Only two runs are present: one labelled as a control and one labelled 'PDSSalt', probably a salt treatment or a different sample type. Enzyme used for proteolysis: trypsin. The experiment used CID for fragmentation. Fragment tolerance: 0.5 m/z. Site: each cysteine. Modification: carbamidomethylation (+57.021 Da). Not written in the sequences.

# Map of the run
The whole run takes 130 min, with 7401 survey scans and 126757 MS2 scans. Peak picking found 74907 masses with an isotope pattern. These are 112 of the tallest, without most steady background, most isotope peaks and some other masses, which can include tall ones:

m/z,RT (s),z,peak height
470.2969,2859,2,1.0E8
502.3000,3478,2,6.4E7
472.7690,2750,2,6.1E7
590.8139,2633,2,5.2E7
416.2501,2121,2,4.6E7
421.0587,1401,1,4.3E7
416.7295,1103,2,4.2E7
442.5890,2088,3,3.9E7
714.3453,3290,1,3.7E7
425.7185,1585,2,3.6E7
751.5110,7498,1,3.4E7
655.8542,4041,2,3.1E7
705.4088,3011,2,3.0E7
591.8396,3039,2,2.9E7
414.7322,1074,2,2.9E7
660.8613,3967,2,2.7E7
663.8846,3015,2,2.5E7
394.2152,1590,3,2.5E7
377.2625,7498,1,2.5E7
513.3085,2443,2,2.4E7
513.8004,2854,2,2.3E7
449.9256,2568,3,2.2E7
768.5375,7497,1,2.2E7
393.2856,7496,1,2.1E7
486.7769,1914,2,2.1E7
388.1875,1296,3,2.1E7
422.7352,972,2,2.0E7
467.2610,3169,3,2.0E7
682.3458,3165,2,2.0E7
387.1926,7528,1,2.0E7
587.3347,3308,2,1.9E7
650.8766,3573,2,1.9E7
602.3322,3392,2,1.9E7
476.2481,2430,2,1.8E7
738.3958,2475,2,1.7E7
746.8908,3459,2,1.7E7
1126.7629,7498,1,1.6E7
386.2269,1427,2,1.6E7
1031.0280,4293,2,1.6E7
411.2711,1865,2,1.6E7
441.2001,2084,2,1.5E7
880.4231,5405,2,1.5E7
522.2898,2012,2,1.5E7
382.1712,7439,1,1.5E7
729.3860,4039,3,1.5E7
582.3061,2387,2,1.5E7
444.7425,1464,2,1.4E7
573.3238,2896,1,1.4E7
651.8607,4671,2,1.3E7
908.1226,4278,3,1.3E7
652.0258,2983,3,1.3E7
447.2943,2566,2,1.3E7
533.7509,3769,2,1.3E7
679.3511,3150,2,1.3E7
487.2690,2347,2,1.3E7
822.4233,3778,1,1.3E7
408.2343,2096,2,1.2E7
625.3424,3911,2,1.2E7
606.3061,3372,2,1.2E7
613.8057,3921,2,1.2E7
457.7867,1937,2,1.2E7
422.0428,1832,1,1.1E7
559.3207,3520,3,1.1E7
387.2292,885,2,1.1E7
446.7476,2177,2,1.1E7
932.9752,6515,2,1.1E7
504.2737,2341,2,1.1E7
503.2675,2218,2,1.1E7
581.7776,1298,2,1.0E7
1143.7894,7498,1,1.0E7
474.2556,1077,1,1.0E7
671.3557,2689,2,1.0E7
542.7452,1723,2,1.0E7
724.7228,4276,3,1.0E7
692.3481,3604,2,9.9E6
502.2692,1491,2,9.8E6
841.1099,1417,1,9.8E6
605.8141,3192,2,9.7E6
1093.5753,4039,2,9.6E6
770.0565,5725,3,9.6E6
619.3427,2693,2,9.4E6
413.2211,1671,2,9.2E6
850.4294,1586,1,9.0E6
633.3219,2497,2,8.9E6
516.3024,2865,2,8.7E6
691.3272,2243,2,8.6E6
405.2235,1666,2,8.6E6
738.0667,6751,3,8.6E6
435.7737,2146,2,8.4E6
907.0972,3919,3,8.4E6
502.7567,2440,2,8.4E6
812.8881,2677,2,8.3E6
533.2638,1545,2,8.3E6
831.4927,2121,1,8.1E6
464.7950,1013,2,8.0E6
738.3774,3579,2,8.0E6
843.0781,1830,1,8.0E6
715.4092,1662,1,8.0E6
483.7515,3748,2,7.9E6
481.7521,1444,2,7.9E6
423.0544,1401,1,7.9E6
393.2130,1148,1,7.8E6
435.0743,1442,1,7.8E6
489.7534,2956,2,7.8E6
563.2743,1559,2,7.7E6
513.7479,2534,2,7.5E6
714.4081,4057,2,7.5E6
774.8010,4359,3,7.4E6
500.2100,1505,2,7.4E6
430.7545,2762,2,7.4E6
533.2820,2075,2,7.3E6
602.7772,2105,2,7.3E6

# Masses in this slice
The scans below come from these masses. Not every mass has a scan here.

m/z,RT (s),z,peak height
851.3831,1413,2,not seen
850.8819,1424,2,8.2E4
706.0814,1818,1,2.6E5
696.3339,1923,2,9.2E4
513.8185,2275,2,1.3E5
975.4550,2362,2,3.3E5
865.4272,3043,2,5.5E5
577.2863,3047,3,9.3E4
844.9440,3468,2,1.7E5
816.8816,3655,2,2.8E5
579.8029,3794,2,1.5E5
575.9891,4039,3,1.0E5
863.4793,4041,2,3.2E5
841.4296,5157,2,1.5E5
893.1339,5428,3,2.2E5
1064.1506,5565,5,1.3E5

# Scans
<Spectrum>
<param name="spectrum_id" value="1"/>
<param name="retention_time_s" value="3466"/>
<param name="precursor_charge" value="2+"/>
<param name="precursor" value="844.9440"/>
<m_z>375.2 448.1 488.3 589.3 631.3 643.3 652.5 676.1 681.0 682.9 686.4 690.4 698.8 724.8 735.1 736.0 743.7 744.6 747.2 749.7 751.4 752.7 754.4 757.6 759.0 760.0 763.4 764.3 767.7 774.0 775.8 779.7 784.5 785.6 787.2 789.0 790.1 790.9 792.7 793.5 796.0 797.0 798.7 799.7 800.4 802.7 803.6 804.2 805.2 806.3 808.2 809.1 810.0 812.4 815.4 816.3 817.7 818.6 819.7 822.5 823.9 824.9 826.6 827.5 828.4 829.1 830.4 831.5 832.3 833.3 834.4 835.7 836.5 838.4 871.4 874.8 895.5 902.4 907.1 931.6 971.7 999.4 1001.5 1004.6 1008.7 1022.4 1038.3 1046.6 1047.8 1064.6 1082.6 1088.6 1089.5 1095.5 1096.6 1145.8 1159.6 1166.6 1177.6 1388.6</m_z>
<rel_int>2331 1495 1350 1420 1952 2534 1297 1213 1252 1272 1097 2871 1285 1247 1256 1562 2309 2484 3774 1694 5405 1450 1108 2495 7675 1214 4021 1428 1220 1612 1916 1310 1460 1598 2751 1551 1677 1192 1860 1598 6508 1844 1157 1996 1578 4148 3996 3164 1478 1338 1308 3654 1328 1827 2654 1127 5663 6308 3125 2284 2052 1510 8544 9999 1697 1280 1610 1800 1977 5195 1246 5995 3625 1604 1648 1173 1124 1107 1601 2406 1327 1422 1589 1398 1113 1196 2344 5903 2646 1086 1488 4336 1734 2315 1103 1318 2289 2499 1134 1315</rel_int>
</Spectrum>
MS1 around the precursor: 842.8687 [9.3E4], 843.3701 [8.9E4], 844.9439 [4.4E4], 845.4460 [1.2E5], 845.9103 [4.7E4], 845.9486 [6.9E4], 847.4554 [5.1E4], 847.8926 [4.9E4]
Matched peaks: 375.2 -> y3, 488.3 -> y4, 589.3 -> y5, 643.3 -> b6, 690.4 -> y6, 759.0 -> y13++, 818.6 -> y7, 819.7 -> y7 M+1, 835.7 -> precursor-H2O++, 871.4 -> b8, 931.6 -> y8, 999.4 -> b9, 1046.6 -> y9, 1047.8 -> y9 M+1, 1082.6 -> b10-H2O, 1159.6 -> y10, 1388.6 -> y12
Best match: TAQDNIDLQTTILSR
Confidence: confident
Other contenders: none close

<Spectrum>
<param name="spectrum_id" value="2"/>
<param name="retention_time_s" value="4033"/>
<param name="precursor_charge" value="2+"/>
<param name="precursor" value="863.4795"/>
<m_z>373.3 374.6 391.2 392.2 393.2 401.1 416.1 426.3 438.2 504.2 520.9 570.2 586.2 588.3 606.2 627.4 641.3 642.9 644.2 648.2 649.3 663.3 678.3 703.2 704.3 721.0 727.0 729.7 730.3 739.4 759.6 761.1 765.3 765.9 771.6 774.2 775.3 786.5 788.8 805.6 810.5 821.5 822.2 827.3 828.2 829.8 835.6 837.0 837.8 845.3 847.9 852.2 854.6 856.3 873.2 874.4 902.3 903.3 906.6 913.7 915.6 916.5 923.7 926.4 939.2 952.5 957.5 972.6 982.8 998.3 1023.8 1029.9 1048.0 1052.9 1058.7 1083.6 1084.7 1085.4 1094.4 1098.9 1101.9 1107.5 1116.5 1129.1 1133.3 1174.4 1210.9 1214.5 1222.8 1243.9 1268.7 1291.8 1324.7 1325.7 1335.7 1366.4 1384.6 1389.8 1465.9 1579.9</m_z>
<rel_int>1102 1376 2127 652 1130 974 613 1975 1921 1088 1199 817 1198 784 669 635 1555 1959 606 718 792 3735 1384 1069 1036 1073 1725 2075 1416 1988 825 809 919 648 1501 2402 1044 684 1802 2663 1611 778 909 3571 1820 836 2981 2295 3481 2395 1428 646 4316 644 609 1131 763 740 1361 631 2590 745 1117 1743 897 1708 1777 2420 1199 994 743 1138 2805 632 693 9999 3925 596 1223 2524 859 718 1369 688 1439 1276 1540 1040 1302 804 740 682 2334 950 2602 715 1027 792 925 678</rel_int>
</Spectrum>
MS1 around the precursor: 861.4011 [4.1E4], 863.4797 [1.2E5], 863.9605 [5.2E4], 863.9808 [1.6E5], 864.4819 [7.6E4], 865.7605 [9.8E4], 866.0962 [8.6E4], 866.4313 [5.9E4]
Matched peaks: 391.2 -> y3, 392.2 -> y3 M+1, 416.1 -> a4, 504.2 -> y4, 606.2 -> y11++, 703.2 -> y6, 774.2 -> y7, 775.3 -> y7 M+1, 854.6 -> precursor-H2O++, 856.3 -> y8-NH3, 952.5 -> b9, 1083.6 -> y10, 1084.7 -> y10 M+1, 1094.4 -> b11, 1335.7 -> b13, 1579.9 -> b15
Best match: SQDLAQPLVAAQIPFK
Confidence: confident
Other contenders: none close

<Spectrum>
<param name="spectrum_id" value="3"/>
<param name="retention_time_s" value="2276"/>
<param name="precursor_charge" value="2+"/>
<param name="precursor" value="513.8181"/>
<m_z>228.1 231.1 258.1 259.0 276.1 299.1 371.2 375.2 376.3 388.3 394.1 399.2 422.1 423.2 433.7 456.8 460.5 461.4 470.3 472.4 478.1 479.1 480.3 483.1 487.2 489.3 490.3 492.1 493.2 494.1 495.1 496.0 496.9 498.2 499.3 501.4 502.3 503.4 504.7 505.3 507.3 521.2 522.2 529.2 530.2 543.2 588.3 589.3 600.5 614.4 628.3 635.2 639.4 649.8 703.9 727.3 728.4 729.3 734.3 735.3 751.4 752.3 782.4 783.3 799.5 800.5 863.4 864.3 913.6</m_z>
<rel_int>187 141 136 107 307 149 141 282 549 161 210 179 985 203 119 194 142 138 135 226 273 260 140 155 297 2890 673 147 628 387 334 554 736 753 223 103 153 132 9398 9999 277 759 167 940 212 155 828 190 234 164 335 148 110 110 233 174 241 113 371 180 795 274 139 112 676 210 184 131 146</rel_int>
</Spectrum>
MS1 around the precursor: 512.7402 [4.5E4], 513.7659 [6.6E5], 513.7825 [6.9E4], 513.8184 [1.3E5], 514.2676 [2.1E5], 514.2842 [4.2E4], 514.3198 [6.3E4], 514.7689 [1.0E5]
Matched peaks: 487.2 -> y5, 504.7 -> precursor-H2O++, 600.5 -> y6, 728.4 -> y7, 729.3 -> y7 M+1, 799.5 -> y8, 800.5 -> y8 M+1
Best match: INAQLVAVAK
Confidence: leaning
Other contenders: none close

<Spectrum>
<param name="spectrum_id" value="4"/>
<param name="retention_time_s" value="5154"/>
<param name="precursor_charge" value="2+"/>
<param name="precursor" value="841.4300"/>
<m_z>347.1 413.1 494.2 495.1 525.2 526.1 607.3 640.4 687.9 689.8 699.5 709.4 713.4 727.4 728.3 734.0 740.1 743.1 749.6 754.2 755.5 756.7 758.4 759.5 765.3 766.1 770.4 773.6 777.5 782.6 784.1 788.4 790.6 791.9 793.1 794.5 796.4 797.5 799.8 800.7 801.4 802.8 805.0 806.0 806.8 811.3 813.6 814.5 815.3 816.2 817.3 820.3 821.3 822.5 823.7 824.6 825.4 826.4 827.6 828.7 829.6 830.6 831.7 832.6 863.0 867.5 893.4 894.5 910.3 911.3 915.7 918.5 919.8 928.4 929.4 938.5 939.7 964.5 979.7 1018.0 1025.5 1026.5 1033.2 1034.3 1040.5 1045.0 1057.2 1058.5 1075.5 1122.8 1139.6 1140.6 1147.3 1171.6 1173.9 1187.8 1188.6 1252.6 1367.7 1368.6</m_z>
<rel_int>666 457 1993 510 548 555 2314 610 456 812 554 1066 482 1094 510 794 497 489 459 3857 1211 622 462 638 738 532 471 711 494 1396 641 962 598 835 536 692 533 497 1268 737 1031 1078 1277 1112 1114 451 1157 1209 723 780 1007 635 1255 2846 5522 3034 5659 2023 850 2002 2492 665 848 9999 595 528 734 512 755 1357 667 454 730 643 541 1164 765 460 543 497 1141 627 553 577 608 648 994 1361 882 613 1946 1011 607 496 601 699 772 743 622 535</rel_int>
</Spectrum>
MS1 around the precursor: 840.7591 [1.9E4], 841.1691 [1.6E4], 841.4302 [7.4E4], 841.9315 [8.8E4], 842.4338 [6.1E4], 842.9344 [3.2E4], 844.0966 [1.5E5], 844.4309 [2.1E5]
Matched peaks: 347.1 -> y3, 494.2 -> y4, 495.1 -> y4 M+1, 525.2 -> b5-H2O, 526.1 -> b5-NH3, 607.3 -> y5, 640.4 -> b6-NH3, 754.2 -> y6, 825.4 -> y7, 826.4 -> y7 M+1, 832.6 -> precursor-H2O++, 911.3 -> b9-NH3, 928.4 -> b9, 938.5 -> y8, 1025.5 -> y9, 1026.5 -> y9 M+1, 1058.5 -> b10-NH3, 1075.5 -> b10, 1139.6 -> y10, 1140.6 -> y10 M+1, 1171.6 -> b11-NH3, 1188.6 -> b11, 1252.6 -> y11, 1367.7 -> y12, 1368.6 -> y12 M+1
Best match: QSVDLNSIAFLFDGR
Confidence: confident
Other contenders: none close

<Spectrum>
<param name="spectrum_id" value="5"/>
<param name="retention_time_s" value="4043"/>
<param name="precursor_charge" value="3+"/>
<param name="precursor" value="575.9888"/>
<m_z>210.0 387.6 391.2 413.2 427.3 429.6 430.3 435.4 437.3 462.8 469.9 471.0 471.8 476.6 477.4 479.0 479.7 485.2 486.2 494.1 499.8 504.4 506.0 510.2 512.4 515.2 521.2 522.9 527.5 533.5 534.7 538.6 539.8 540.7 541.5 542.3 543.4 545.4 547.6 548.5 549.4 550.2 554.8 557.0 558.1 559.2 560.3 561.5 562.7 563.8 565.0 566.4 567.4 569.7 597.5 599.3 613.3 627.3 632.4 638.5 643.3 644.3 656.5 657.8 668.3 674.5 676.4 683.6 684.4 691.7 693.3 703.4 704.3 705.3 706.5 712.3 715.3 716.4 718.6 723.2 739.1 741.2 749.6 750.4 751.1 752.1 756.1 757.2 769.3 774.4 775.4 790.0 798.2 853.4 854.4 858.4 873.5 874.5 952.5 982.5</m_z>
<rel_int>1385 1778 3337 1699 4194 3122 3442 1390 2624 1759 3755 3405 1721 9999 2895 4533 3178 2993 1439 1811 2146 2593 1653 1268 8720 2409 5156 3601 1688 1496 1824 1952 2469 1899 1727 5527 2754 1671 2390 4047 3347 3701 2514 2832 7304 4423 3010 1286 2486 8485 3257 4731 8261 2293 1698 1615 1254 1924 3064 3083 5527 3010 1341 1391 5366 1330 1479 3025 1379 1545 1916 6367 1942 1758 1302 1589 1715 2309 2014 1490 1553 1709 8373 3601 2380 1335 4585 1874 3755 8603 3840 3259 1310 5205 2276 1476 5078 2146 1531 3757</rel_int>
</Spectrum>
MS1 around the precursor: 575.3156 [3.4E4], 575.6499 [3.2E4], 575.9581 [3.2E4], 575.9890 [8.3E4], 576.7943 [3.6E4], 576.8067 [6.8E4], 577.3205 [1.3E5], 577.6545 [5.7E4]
The same neutral mass as scan 2, at another charge and at about the same time. Recurring here: scan 2's b9, y3, y4, y6 and y7.
Matched peaks: 391.2 -> y3, 427.3 -> b8++, 437.3 -> y8++, 476.6 -> b9++, 504.4 -> y4, 512.4 -> b10++, 515.2 -> b5, 542.3 -> y10++, 632.4 -> y5, 643.3 -> b6, 644.3 -> b6 M+1, 668.3 -> b13++, 703.4 -> y6, 704.3 -> y6 M+1, 712.3 -> a7, 756.1 -> y14++, 774.4 -> y7, 775.4 -> y7 M+1, 853.4 -> b8, 854.4 -> b8 M+1, 873.5 -> y8, 874.5 -> y8 M+1, 952.5 -> b9
Best match: SQDLAQPLVAAQIPFK
Confidence: confident
Other contenders: none close

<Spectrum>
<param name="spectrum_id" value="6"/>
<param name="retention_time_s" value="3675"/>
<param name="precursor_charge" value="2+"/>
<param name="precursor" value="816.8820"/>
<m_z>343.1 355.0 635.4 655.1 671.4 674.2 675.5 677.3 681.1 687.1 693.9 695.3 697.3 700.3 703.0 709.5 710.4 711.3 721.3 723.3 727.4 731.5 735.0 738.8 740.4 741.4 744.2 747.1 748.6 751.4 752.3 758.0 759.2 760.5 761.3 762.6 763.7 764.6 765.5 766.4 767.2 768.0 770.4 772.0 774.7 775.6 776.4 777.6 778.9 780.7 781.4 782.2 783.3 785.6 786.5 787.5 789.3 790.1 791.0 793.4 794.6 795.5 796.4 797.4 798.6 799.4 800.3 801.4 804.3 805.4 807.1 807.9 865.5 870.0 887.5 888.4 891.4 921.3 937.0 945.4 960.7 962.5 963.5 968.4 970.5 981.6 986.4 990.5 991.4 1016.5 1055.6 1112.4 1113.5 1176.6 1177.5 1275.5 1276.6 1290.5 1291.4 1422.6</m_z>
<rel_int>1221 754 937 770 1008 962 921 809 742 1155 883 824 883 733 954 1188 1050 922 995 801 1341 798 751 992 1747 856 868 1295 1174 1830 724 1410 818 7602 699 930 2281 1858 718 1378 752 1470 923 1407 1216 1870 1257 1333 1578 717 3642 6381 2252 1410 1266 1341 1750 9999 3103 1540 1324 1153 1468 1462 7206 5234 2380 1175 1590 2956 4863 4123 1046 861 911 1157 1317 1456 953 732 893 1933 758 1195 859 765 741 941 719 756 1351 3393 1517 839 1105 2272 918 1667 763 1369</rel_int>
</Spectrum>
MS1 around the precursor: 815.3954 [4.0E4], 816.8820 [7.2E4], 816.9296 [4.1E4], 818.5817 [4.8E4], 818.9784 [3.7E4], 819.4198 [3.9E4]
Matched peaks: 343.1 -> y3, 674.2 -> y6, 760.5 -> y13++, 805.4 -> y7, 968.4 -> y8, 1055.6 -> y9, 1112.4 -> y10, 1113.5 -> y10 M+1, 1275.5 -> y11, 1276.6 -> y11 M+1, 1290.5 -> b11, 1291.4 -> b11 M+1, 1422.6 -> y12
Best match: IPFYGSYMESDPVK
Confidence: fairly confident
Other contenders: none close

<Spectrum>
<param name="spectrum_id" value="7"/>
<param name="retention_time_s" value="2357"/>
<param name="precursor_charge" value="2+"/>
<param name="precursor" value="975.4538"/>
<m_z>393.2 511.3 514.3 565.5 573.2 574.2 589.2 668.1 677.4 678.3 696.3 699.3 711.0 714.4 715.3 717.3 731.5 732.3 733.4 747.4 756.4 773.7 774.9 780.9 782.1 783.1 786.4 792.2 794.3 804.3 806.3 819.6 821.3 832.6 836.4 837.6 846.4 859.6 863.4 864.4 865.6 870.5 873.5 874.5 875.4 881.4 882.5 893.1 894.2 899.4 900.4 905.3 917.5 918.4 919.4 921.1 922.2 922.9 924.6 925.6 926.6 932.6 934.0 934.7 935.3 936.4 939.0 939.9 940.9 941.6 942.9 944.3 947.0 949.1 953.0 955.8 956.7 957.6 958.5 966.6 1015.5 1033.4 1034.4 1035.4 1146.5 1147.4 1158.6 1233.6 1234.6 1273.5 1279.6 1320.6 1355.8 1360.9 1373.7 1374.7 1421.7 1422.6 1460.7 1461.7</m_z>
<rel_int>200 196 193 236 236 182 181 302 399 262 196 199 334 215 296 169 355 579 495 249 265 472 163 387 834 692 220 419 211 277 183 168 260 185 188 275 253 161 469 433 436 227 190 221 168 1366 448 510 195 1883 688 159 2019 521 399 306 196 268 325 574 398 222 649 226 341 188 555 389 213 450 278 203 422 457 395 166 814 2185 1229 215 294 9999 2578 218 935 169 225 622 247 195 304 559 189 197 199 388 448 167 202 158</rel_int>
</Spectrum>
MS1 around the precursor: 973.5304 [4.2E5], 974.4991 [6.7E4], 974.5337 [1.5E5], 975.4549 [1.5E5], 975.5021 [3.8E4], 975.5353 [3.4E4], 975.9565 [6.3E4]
Matched peaks: 677.4 -> y6, 786.4 -> b8-H2O, 804.3 -> b8, 899.4 -> b9-H2O, 917.5 -> b9, 1015.5 -> y10-H2O, 1033.4 -> y10, 1034.4 -> y10 M+1, 1146.5 -> y11, 1147.4 -> y11 M+1, 1158.6 -> b12, 1233.6 -> y12, 1234.6 -> y12 M+1, 1320.6 -> y13, 1421.7 -> y14, 1422.6 -> y14 M+1
Best match: GQTLETSSLPGSDSTEANR
Confidence: confident
Other contenders: none close

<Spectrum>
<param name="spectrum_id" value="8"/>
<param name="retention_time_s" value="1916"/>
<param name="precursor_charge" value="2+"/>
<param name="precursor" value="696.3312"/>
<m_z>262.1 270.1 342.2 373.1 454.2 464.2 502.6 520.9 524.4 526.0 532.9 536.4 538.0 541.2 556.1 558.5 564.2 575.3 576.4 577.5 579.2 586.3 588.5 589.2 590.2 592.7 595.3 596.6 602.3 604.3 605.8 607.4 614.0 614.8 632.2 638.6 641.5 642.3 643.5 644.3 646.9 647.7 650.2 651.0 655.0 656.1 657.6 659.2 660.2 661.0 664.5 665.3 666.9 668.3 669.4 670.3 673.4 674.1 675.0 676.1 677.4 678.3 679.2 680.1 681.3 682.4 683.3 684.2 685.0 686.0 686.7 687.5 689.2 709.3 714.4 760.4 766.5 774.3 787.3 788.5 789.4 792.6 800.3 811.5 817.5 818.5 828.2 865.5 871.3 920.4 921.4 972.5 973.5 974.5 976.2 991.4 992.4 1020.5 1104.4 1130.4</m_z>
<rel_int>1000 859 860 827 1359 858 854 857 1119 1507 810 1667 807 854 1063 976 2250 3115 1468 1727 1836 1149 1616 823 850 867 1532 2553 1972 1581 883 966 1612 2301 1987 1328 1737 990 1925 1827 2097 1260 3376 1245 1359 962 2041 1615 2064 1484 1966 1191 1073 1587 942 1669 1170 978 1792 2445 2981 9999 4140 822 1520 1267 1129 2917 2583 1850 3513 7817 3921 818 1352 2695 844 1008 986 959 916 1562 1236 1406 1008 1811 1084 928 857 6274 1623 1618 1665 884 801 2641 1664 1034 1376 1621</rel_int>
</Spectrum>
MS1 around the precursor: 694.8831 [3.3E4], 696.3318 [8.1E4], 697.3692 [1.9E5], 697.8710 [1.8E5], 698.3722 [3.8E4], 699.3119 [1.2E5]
Matched peaks: 262.1 -> y2, 270.1 -> b3-H2O, 373.1 -> y3-H2O or a4, 454.2 -> b5-H2O, 575.3 -> y5, 576.4 -> y5 M+1, 687.5 -> precursor-H2O++, 689.2 -> y6, 760.4 -> y7, 800.3 -> b8-NH3, 920.4 -> y8, 921.4 -> y8 M+1, 991.4 -> y9, 992.4 -> y9 M+1, 1130.4 -> b11
Best match: TSVLACANPSESR
Confidence: confident
Other contenders: none close

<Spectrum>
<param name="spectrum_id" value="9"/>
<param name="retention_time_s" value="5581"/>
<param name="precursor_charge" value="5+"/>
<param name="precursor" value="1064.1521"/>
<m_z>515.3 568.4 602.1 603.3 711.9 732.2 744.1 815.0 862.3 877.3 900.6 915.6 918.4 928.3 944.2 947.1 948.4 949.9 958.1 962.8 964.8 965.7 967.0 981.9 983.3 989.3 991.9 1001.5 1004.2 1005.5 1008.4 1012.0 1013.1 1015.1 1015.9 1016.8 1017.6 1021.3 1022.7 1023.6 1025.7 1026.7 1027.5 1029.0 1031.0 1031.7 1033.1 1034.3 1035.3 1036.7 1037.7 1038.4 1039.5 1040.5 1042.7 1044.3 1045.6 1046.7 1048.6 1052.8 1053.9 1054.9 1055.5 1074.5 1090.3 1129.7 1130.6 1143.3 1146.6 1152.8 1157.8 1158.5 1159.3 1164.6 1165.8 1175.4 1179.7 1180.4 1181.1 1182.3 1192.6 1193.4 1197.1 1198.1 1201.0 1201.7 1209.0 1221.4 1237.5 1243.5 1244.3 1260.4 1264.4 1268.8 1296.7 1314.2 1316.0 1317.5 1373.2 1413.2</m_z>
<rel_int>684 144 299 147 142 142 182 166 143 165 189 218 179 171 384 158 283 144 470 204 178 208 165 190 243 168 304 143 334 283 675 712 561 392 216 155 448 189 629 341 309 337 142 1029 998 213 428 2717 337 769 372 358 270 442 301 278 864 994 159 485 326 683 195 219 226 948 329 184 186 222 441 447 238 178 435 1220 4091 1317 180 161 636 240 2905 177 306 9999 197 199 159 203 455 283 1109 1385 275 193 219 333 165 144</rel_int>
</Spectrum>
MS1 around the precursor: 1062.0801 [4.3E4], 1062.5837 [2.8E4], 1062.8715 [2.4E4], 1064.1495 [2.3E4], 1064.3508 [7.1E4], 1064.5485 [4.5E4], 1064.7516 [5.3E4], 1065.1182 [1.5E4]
Matched peaks: no assignments
Best match: unknown

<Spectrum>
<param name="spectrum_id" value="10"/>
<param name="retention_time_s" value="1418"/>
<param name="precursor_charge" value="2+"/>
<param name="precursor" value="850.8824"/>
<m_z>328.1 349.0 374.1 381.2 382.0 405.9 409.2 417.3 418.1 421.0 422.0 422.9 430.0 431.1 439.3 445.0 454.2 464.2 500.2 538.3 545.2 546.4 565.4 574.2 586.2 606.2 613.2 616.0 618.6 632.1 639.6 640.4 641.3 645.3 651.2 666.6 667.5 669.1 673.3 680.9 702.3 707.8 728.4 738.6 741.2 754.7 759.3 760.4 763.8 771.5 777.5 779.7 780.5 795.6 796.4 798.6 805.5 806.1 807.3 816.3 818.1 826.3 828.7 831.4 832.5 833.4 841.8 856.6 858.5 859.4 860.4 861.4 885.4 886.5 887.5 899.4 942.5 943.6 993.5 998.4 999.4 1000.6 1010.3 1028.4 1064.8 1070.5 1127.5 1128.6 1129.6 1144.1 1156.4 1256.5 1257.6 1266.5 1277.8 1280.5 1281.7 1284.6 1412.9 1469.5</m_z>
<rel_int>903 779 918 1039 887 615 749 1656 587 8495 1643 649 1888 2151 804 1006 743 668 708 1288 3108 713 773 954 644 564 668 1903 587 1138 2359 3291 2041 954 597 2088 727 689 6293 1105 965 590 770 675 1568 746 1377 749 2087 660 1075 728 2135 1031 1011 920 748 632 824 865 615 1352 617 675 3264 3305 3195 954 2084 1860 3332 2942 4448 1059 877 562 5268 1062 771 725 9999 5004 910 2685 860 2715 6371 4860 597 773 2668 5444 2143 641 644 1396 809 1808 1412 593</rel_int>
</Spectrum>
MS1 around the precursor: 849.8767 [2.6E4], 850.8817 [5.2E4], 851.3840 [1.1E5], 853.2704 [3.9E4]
Matched peaks: 328.1 -> b5-H2O, 417.3 -> y5 or a6, 500.2 -> y13++, 545.2 -> y7, 574.2 -> b7, 613.2 -> b8-H2O, 673.3 -> y9, 702.3 -> b9, 741.2 -> b10-H2O, 759.3 -> b10, 760.4 -> b10 M+1, 763.8 -> y20++, 807.3 -> y21++, 816.3 -> b11, 841.8 -> precursor-H2O++, 885.4 -> y11, 886.5 -> y11 M+1, 942.5 -> y12, 943.6 -> y12 M+1, 999.4 -> y13, 1000.6 -> y13 M+1, 1010.3 -> b13-H2O, 1028.4 -> b13, 1070.5 -> y14, 1127.5 -> y15, 1128.6 -> y15 M+1, 1156.4 -> b15, 1256.5 -> y16, 1257.6 -> y16 M+1, 1266.5 -> b17-H2O, 1284.6 -> b17
Best match: SSGGGVEGAGGPDGAGAGAGGR
Confidence: confident
Other contenders: none close

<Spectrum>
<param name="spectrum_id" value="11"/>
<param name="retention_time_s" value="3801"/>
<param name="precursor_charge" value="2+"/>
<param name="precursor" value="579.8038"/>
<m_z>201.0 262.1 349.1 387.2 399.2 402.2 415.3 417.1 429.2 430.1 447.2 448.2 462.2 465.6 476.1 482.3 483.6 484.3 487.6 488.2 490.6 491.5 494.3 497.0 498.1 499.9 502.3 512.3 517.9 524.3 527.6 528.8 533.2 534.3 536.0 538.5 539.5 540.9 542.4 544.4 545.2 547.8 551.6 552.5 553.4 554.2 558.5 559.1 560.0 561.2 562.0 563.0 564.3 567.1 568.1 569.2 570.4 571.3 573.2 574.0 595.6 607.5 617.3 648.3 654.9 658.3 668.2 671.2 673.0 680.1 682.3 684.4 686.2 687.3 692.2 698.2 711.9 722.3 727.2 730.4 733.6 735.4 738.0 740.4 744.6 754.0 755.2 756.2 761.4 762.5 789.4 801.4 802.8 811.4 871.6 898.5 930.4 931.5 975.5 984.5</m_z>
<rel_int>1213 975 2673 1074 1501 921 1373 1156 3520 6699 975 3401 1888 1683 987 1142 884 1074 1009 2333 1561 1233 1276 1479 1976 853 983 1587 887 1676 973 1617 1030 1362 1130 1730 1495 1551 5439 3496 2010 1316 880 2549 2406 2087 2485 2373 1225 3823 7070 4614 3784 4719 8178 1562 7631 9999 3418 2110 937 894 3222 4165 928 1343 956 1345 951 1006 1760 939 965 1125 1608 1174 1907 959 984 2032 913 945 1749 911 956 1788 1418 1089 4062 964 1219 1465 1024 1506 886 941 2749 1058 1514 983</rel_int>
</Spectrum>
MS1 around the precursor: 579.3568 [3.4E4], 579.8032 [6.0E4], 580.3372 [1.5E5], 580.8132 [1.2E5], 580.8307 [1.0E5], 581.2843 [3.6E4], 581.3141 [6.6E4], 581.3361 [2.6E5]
Matched peaks: 201.0 -> a2, 399.2 -> y3-H2O, 417.1 -> y3, 429.2 -> b4, 488.2 -> y4, 542.4 -> b5, 570.4 -> precursor-H2O++, 617.3 -> y5, 730.4 -> y6, 801.4 -> y7, 930.4 -> y8, 931.5 -> y8 M+1, 984.5 -> b9
Best match: DLEAIEAEIR
Confidence: confident
Other contenders: none close

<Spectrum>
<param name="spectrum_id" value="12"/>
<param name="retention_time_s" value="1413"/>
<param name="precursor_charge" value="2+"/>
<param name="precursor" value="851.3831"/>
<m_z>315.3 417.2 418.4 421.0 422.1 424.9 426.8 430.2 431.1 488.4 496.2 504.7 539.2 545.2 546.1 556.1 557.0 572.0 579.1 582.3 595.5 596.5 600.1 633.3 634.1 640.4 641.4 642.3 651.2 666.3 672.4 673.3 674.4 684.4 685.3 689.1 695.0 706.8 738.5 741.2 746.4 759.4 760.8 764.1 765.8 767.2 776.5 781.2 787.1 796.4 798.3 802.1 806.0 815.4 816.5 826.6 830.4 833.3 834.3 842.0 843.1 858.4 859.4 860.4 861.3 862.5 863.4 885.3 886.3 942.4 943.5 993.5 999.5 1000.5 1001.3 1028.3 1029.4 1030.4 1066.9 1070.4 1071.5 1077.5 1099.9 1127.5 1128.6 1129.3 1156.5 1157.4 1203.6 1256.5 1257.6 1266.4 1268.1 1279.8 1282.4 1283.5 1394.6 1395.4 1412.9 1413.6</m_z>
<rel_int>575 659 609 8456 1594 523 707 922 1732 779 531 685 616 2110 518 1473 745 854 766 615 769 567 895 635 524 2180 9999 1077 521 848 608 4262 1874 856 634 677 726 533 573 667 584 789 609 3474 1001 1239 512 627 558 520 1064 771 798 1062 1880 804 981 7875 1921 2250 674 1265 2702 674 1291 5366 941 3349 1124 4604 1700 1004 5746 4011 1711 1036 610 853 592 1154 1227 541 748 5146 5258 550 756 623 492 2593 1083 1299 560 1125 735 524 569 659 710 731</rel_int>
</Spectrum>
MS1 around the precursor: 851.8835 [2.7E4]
Matched peaks: 545.2 -> y7, 556.1 -> b7-H2O, 673.3 -> y9, 674.4 -> y9 M+1, 684.4 -> b9-H2O, 741.2 -> b10-H2O, 759.4 -> b10, 764.1 -> y20++, 798.3 -> b11-H2O, 842.0 -> precursor-H2O++, 885.3 -> y11, 886.3 -> y11 M+1, 942.4 -> y12, 943.5 -> y12 M+1, 999.5 -> y13, 1000.5 -> y13 M+1, 1028.3 -> b13, 1029.4 -> b13 M+1, 1070.4 -> y14, 1127.5 -> y15, 1156.5 -> b15, 1157.4 -> b15 M+1, 1256.5 -> y16, 1257.6 -> y16 M+1
Best match: SSGGGVEGAGGPDGAGAGAGGR at M+1
Confidence: confident
Other contenders: none close

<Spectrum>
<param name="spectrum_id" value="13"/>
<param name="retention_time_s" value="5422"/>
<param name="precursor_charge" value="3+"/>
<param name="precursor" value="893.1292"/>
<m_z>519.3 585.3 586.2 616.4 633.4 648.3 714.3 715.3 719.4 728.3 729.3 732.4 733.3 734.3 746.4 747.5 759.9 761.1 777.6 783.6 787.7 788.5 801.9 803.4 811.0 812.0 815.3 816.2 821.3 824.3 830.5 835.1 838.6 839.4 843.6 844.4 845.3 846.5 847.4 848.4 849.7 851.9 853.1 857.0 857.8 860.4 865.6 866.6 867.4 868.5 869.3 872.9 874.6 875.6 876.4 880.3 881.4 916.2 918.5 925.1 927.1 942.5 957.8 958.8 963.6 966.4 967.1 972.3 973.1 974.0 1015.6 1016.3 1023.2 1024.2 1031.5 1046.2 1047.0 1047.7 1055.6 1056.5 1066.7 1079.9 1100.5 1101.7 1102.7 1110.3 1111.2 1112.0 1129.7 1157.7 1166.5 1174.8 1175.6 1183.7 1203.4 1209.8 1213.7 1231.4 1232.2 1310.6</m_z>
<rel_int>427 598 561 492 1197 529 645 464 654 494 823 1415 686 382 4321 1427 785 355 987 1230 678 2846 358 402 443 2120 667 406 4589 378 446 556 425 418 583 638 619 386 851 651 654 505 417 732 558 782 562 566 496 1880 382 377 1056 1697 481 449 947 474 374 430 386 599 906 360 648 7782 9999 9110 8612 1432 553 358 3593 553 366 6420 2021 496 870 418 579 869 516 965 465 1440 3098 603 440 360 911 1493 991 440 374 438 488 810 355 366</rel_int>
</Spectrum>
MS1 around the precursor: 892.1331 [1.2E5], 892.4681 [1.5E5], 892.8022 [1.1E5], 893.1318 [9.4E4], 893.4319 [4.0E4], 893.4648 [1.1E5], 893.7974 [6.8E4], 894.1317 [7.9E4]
Matched peaks: 519.3 -> y5, 633.4 -> b5, 648.3 -> y6, 729.3 -> b6-NH3 or b13-H2O++, 746.4 -> b6, 747.5 -> b6 M+1, 812.0 -> y15++, 847.4 -> y8, 868.5 -> y16++, 966.4 -> y18++, 1023.2 -> y19++, 1055.6 -> b9, 1079.9 -> y20++ or b19++, 1183.7 -> b10
Best match: LDQYLLPVIQGSFENIQAEVGSEK
Confidence: confident
Other contenders: none close

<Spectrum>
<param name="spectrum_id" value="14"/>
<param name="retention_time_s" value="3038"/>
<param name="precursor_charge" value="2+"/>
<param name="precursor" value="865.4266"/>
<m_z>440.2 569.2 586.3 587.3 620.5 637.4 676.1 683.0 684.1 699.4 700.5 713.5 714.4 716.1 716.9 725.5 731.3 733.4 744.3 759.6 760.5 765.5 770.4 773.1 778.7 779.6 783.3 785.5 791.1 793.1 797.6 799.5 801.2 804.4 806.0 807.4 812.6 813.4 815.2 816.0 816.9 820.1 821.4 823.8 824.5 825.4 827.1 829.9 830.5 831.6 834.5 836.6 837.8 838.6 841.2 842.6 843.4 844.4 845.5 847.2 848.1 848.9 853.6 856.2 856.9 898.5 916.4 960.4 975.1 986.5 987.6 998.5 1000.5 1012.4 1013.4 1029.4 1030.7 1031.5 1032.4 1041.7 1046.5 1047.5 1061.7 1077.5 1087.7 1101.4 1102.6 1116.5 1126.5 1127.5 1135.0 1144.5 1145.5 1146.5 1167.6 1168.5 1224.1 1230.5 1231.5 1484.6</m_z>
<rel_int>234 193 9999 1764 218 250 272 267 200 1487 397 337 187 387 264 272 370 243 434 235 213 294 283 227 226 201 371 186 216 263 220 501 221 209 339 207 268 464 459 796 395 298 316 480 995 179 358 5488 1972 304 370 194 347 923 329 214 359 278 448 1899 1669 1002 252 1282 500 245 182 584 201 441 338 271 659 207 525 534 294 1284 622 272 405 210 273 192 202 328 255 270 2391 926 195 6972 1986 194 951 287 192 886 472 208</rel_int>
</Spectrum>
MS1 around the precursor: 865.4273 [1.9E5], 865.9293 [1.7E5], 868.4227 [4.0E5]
Matched peaks: 586.3 -> y5, 587.3 -> y5 M+1, 699.4 -> y6, 700.5 -> y6 M+1, 744.3 -> b7, 770.4 -> y7, 829.9 -> y15++, 856.2 -> precursor-H2O++, 960.4 -> b9, 986.5 -> y9, 987.6 -> y9 M+1, 1013.4 -> b10-H2O, 1031.5 -> b10, 1032.4 -> b10 M+1, 1126.5 -> b11-H2O, 1127.5 -> b11-H2O M+1, 1144.5 -> b11, 1145.5 -> b11 M+1, 1230.5 -> y11, 1231.5 -> y11 M+1, 1484.6 -> b14
Best match: ALDTVEDDTAIPNEVK
Confidence: confident
Other contenders: none close

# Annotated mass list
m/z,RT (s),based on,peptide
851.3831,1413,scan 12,SSGGGVEGAGGPDGAGAGAGGR at M+1
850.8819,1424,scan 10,SSGGGVEGAGGPDGAGAGAGGR
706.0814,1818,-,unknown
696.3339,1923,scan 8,TSVLACANPSESR
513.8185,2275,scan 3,INAQLVAVAK (uncertain)
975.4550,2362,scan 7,GQTLETSSLPGSDSTEANR
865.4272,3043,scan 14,ALDTVEDDTAIPNEVK
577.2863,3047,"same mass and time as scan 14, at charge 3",ALDTVEDDTAIPNEVK
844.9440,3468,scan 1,TAQDNIDLQTTILSR
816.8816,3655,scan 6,IPFYGSYMESDPVK
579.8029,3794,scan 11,DLEAIEAEIR
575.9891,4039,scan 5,SQDLAQPLVAAQIPFK
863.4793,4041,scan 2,SQDLAQPLVAAQIPFK
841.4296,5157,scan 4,QSVDLNSIAFLFDGR
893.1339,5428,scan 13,LDQYLLPVIQGSFENIQAEVGSEK
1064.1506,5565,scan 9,unknown